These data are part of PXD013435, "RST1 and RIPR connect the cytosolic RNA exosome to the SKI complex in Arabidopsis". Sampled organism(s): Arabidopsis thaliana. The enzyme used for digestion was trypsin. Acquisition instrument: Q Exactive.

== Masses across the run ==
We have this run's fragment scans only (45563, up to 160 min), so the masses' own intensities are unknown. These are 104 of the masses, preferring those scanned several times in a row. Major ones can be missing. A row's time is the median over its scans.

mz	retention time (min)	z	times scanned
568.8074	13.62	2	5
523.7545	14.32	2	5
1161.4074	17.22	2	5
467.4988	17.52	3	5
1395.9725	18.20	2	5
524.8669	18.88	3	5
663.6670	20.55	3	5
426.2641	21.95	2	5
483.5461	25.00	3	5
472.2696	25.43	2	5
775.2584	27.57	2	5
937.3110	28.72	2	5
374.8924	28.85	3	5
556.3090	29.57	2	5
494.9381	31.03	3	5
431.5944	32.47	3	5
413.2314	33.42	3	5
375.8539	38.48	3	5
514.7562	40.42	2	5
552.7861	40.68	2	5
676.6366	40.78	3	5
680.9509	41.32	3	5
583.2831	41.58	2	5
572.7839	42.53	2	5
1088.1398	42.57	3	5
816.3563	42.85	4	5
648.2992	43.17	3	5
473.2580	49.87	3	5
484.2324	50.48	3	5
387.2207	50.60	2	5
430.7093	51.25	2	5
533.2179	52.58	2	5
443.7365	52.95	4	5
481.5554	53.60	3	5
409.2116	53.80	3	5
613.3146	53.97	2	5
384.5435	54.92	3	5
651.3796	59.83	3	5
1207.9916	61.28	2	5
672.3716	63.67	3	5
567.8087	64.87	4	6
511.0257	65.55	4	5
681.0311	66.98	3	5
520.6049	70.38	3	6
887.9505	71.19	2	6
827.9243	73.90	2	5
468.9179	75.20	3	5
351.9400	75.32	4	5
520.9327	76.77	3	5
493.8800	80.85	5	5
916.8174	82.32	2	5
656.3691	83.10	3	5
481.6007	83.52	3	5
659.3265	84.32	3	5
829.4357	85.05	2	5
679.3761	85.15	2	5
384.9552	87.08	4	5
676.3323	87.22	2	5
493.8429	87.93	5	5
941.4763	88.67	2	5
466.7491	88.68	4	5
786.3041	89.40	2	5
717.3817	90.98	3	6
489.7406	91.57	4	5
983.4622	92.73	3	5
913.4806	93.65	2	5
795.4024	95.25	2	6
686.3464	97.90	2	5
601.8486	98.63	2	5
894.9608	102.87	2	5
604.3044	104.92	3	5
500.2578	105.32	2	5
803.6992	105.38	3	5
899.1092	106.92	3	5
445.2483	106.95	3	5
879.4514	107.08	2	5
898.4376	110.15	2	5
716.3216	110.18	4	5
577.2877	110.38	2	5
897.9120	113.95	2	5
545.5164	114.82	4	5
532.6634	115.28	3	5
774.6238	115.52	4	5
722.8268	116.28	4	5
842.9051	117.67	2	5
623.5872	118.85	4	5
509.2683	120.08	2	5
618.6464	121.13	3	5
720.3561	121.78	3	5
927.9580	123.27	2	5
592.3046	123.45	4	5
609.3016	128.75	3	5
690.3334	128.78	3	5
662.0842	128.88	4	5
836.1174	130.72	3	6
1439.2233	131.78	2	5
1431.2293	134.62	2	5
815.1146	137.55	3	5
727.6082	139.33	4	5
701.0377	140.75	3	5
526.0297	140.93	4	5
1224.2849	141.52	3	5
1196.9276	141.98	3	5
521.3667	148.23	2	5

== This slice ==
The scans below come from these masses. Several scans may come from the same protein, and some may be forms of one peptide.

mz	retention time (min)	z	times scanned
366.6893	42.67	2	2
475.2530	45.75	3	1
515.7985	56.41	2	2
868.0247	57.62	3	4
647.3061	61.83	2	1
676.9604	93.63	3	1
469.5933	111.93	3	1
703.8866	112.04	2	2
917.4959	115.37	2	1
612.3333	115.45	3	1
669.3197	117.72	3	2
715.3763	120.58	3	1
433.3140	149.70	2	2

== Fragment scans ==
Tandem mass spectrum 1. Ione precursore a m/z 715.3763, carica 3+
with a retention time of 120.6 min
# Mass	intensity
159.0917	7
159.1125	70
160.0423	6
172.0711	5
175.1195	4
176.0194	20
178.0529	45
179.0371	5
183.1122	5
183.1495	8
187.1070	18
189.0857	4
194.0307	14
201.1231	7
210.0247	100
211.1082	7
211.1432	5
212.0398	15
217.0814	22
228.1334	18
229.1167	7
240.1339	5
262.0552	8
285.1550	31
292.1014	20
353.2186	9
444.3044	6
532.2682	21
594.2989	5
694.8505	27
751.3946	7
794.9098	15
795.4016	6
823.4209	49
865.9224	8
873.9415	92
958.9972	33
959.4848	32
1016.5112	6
Peptide: LNGLTGSLPLDLGSC[+57.0215]SDLRR
Reliability: 0.99
Runners-up: none
Protein: Probable inactive receptor kinase RLK902 (RLK902, Q9LVI6)
Explained peaks:
172.0711  internal NG
175.1195  y1
183.1122  internal SL-18
183.1495  internal LP-28
201.1231  internal SL
211.1082  b2-17
211.1432  internal LP
228.1334  b2
229.1167  internal LD
285.1550  b3
444.3044  y3
532.2682  y9^2
694.8505  y12^2
751.3946  y13^2
794.9098  y14^2
823.4209  y15^2
873.9415  y16^2
958.9972  y18^2

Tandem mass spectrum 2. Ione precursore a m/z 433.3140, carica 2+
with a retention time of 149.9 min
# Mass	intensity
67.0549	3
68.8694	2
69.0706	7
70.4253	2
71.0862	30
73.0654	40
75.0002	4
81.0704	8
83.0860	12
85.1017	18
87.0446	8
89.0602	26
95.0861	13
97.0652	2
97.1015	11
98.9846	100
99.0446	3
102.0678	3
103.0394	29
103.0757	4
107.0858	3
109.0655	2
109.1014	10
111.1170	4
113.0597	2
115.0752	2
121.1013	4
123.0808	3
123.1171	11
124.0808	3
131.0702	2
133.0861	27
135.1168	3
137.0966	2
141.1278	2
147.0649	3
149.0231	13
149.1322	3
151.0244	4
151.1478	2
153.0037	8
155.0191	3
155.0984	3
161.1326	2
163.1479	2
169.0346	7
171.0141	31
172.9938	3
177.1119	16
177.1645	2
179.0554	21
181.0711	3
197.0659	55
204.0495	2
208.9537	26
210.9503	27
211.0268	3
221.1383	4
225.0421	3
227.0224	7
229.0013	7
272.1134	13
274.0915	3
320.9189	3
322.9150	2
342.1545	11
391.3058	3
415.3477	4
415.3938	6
Peptide: unknown

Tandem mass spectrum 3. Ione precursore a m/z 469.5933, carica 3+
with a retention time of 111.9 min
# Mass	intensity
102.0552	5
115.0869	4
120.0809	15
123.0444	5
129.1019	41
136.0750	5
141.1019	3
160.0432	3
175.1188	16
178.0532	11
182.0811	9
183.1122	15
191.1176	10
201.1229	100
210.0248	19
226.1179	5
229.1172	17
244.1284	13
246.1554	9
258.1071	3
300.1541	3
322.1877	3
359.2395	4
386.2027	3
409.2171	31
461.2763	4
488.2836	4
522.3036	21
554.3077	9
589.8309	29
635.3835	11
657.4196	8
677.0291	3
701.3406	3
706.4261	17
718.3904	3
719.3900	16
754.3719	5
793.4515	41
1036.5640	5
Peptide: DLAADKSALLSFR
Reliability: 0.99
Runners-up: none
Protein: Probable inactive receptor kinase RLK902 (RLK902, Q9LVI6)
Explained peaks:
120.0809  imm F
175.1188  y1
201.1229  a2
229.1172  b2
244.1284  internal DK
258.1071  internal AAD
300.1541  b3
322.1877  y2
386.2027  internal AADK
409.2171  y3
461.2763  y8^2
522.3036  y4
554.3077  y10^2
589.8309  y11^2
635.3835  y5
701.3406  b7
706.4261  y6
754.3719  b8-18
793.4515  y7
1036.5640  y9

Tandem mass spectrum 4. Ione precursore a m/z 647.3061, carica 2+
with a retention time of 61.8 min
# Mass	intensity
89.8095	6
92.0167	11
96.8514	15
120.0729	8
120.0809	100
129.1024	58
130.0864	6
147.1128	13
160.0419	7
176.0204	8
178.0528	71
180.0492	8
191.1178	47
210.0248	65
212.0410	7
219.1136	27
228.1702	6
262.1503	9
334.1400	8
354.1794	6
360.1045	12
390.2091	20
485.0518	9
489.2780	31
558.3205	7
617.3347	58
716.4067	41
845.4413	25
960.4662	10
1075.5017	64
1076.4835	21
Peptide: FADDEVQVQSR
Reliability: 0.99
Runners-up: none
Protein: Protein NTM1-like 9 (NTL9, F4JN35)
Explained peaks:
120.0809  imm F
191.1178  a2
219.1136  b2
262.1503  y2
334.1400  b3
360.1045  internal DDE
390.2091  y3
489.2780  y4
617.3347  y5
716.4067  y6
845.4413  y7
960.4662  y8
1075.5017  y9

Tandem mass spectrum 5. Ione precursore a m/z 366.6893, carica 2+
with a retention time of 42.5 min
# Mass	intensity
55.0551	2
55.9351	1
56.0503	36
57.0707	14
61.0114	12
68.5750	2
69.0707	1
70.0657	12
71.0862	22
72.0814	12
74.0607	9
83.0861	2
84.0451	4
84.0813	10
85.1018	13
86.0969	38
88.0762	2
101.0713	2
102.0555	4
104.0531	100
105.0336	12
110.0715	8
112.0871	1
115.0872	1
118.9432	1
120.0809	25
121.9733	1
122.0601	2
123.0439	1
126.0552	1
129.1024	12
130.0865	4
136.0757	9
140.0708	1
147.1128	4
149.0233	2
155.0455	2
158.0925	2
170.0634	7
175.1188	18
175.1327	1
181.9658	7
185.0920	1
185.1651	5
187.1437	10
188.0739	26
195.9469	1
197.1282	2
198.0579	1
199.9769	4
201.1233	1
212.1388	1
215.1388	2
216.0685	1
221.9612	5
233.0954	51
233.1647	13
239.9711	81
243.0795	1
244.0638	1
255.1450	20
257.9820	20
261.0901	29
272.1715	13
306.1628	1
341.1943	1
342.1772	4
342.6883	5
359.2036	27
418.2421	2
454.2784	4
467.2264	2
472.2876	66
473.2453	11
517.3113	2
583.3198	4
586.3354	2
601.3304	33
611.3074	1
Peptide: no peptide assigned

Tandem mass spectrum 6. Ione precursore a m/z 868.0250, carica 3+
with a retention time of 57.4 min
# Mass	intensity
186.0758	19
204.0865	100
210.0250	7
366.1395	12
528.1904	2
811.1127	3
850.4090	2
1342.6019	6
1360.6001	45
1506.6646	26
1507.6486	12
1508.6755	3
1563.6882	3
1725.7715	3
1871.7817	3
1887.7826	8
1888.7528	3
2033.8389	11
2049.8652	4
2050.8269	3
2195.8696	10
Peptide: no peptide assigned

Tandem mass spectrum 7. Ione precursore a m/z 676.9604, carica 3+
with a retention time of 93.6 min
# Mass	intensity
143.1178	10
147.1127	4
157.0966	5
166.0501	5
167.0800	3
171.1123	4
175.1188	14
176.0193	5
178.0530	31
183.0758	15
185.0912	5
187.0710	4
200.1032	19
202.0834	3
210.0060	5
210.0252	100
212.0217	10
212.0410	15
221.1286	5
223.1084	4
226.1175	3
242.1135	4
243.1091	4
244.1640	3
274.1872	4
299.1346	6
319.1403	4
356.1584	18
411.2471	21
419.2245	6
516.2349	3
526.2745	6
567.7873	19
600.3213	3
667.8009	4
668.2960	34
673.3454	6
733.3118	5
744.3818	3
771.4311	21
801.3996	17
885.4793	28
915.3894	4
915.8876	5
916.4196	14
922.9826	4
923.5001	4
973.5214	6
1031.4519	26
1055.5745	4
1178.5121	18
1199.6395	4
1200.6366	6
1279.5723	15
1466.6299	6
Peptide: AQGGSYGETFDDGAFDHVR
Reliability: 0.99
Runners-up: none
Protein: Jacalin-related lectin 5 (JAL5, Q9ZU23)
Explained peaks:
175.1188  y1
183.0758  b2-17
200.1032  b2
202.0834  internal GGS
243.1091  internal QGG
274.1872  y2
411.2471  y3
516.2349  y9^2
526.2745  y4
673.3454  y5
733.3118  y13^2
744.3818  y6
801.3996  y7
915.3894  y17^2
915.8876  y17^2 M+1
916.4196  y8
1031.4519  y9
1178.5121  y10
1279.5723  y11

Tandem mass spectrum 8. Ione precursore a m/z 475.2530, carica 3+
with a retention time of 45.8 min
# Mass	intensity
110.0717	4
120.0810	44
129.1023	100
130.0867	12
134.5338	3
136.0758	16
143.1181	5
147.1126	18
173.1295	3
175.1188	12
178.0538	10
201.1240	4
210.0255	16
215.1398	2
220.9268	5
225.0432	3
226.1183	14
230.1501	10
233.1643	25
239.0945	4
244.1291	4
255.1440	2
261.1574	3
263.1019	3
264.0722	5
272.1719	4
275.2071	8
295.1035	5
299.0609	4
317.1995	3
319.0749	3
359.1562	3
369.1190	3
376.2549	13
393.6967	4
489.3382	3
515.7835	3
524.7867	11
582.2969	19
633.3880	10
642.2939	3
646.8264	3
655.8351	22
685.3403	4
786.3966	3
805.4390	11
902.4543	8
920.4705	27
Peptide: LFDKN[+0.9840]GDGSITKK
Reliability: 0.99
Runners-up: none
Protein: Calmodulin-like protein 12 (CML12, P25071)
Explained peaks:
120.0810  imm F
129.1023  y1-18
130.0867  y1-17
147.1126  y1
173.1295  internal SI-28
201.1240  internal SI
215.1398  internal IT
230.1501  internal TK
233.1643  a2
244.1291  b4-17^2
261.1574  b2
263.1019  internal FD
275.2071  y2
317.1995  y6^2
359.1562  internal DKN[+0.9840]
376.2549  y3
489.3382  y4
515.7835  y10-18^2
524.7867  y10^2
582.2969  y11^2
633.3880  y6
646.8264  y12-18^2
655.8351  y12^2
805.4390  y8
902.4543  y9-18
920.4705  y9

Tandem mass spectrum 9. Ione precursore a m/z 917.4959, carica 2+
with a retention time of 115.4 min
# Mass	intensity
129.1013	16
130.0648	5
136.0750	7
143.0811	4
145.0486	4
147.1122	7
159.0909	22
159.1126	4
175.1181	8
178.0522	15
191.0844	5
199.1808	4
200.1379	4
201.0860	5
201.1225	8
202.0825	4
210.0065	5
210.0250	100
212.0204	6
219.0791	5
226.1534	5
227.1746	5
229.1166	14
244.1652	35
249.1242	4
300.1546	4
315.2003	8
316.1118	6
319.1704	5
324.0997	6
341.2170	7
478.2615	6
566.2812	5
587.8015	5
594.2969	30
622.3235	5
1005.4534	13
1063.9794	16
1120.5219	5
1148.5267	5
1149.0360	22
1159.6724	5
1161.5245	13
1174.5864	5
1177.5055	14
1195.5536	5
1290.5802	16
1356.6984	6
Peptide: SMVDNKNVELLLYAPK
Reliability: 0.90
Runners-up: none
Protein: Signal peptide peptidase-like 3 (SPPL3, Q4V3B8)
Explained peaks:
129.1013  y1-18
136.0750  imm Y
147.1122  y1
191.0844  a2
219.0791  b2
226.1534  y2-18
244.1652  y2
315.2003  y3
478.2615  y4
622.3235  b11^2
1159.6724  y10
1356.6984  b12

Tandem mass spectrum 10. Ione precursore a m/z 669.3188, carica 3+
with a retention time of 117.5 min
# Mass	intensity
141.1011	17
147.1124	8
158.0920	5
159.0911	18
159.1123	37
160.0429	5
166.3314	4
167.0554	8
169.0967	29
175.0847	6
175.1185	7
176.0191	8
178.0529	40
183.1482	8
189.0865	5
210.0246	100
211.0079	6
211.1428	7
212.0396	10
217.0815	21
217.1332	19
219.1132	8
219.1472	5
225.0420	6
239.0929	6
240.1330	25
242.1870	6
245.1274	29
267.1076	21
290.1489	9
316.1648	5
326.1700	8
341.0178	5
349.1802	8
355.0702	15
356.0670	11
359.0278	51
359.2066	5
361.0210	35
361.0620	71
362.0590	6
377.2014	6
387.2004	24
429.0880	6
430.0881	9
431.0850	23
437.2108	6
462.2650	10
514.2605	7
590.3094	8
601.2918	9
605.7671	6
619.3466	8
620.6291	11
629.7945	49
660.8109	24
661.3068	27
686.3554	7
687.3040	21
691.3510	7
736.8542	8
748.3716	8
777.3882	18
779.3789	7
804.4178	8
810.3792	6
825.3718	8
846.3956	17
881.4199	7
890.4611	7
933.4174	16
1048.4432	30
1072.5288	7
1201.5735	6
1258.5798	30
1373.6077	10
Peptide: FPAAFVDPLDSC[+57.0215]SHLSSR
Reliability: 0.99
Runners-up: none
Protein: Signal peptide peptidase-like 3 (SPPL3, Q4V3B8)
Explained peaks:
158.0920  y1-17
175.1185  y1
217.1332  a2
240.1330  internal PAA
245.1274  b2
290.1489  internal AAF
316.1648  b3
326.1700  internal DPL
349.1802  y3
359.2066  a4
387.2004  b4
462.2650  y4
601.2918  internal PAAFVD
629.7945  y11^2
686.3554  y6
687.3040  y12^2
810.3792  y14^2
881.4199  y16^2
933.4174  y8
1048.4432  y9
1258.5798  y11
1373.6077  y12

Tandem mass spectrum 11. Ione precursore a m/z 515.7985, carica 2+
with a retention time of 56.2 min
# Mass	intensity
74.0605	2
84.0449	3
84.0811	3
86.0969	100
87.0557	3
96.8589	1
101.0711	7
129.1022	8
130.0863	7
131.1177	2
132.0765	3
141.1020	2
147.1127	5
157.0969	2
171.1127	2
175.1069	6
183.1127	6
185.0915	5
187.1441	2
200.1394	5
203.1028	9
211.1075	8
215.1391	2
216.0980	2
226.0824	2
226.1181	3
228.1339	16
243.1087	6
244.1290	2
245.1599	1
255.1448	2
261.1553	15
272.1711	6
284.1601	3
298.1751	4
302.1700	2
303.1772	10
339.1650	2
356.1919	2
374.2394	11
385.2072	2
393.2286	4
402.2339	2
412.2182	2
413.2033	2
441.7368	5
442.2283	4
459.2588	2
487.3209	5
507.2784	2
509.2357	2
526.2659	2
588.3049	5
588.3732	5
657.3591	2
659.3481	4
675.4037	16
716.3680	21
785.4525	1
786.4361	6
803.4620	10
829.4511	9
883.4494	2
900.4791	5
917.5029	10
Peptide: INQSTLLNK
Reliability: 0.99
Runners-up: none
Protein: NAD(P)H-quinone oxidoreductase subunit 4L, chloroplastic (ndhE, P26289)
Explained peaks:
74.0605  imm T
84.0449  imm Q-17
84.0811  imm K-17
86.0969  imm L/I
87.0557  imm N
101.0711  imm Q
129.1022  y1-18
130.0863  y1-17
147.1127  y1
187.1441  internal TL-28
200.1394  a2
211.1075  b2-17
215.1391  internal TL
216.0980  internal QS
228.1339  b2
243.1087  internal NQ
244.1290  y2-17
261.1553  y2
284.1601  internal STL-18
302.1700  internal STL
339.1650  b3-17
356.1919  b3
374.2394  y3
393.2286  y7-18^2
402.2339  y7^2
459.2588  y8^2
487.3209  y4
526.2659  b5-18
588.3732  y5
657.3591  b6
675.4037  y6
785.4525  y7-18
786.4361  y7-17
803.4620  y7
900.4791  y8-17
917.5029  y8
Looks chimeric with: TTIGAGLDQR/2 at m/z 516.28, with b2 203.1028, y2 303.1772, y5 588.3049, y6 659.3481, y7 716.3680, y8 829.4511

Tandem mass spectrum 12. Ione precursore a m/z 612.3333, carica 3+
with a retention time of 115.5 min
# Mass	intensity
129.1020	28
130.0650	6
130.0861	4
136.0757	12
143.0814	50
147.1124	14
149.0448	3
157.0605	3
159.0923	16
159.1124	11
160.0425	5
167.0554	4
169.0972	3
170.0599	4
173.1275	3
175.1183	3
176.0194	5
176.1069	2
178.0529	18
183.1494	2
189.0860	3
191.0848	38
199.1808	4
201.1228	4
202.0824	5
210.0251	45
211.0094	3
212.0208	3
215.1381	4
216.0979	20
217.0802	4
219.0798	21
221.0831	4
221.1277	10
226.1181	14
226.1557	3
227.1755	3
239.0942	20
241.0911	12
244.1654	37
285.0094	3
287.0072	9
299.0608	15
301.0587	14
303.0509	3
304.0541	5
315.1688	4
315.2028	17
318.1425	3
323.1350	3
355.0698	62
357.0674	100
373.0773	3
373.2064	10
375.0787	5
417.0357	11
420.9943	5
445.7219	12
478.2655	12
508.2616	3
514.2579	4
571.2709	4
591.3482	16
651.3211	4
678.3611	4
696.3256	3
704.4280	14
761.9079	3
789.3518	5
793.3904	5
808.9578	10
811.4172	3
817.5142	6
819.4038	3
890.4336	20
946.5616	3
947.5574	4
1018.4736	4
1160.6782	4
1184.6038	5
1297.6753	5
Peptide: SMVDNKNVELLLYAPK isolated at M+1
Reliability: 0.98
Runners-up: none
Protein: Signal peptide peptidase-like 3 (SPPL3, Q4V3B8)
Explained peaks:
129.1020  y1-18
130.0861  y1-17
136.0757  imm Y
147.1124  y1
191.0848  a2
219.0798  b2
226.1557  y2-18
244.1654  y2
315.2028  y3
318.1425  b3
478.2655  y4
591.3482  y5
704.4280  y6
789.3518  b7
817.5142  y7
946.5616  y8
947.5574  y8 M+1

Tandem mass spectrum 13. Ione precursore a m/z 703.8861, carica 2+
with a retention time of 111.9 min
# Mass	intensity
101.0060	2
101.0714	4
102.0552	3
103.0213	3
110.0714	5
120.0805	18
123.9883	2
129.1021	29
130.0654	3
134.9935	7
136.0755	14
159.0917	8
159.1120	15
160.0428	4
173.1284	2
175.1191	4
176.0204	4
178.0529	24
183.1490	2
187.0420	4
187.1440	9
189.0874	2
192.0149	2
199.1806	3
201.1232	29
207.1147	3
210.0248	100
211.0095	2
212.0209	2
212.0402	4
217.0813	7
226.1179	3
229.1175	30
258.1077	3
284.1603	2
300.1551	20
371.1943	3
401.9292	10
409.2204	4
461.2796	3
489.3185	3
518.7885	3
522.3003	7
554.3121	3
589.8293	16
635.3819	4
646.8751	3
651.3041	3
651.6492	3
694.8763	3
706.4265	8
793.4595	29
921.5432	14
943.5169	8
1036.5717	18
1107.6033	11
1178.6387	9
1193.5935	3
Same neutral mass as scan 3, in a different charge state and at about the same time. The peaks in common include scan 3's y4, y5, y6, y7, y8^2, y9, y10^2 and y11^2.
Peptide: DLAADKSALLSFR
Reliability: 0.99
Runners-up: none
Protein: Probable inactive receptor kinase RLK902 (RLK902, Q9LVI6)
Explained peaks:
120.0805  imm F
175.1191  y1
201.1232  a2
229.1175  b2
258.1077  internal AAD
300.1551  b3
371.1943  b4
409.2204  y3
461.2796  y8^2
518.7885  y9^2
522.3003  y4
554.3121  y10^2
589.8293  y11^2
635.3819  y5
694.8763  prec-18^2
706.4265  y6
793.4595  y7
921.5432  y8
1036.5717  y9
1107.6033  y10
1178.6387  y11

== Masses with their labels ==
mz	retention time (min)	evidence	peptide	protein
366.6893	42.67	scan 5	not assigned	-
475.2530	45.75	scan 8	LFDKN[+0.9840]GDGSITKK	CML12
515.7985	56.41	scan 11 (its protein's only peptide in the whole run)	INQSTLLNK	ndhE (rests on one peptide)
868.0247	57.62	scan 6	not assigned	-
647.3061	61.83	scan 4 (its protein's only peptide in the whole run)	FADDEVQVQSR	NTL9 (rests on one peptide)
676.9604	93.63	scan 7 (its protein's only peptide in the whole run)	AQGGSYGETFDDGAFDHVR	JAL5 (rests on one peptide)
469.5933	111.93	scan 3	DLAADKSALLSFR	RLK902
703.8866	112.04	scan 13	DLAADKSALLSFR	RLK902
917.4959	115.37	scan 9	SMVDNKNVELLLYAPK	SPPL3
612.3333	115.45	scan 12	SMVDNKNVELLLYAPK isolated at M+1	SPPL3
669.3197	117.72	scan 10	FPAAFVDPLDSC[+57.0215]SHLSSR	SPPL3
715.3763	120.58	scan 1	LNGLTGSLPLDLGSC[+57.0215]SDLRR	RLK902
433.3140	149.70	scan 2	not assigned	-

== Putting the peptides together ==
- Scans 1, 3 and 13: 2 peptides of Probable inactive receptor kinase RLK902 (RLK902, Q9LVI6). These scans cover residues 30-42 and 104-123 of its 647 residues.
- Scans 9, 10 and 12: 2 peptides of Signal peptide peptidase-like 3 (SPPL3, Q4V3B8). These scans cover residues 86-103 and 174-189 of its 540 residues.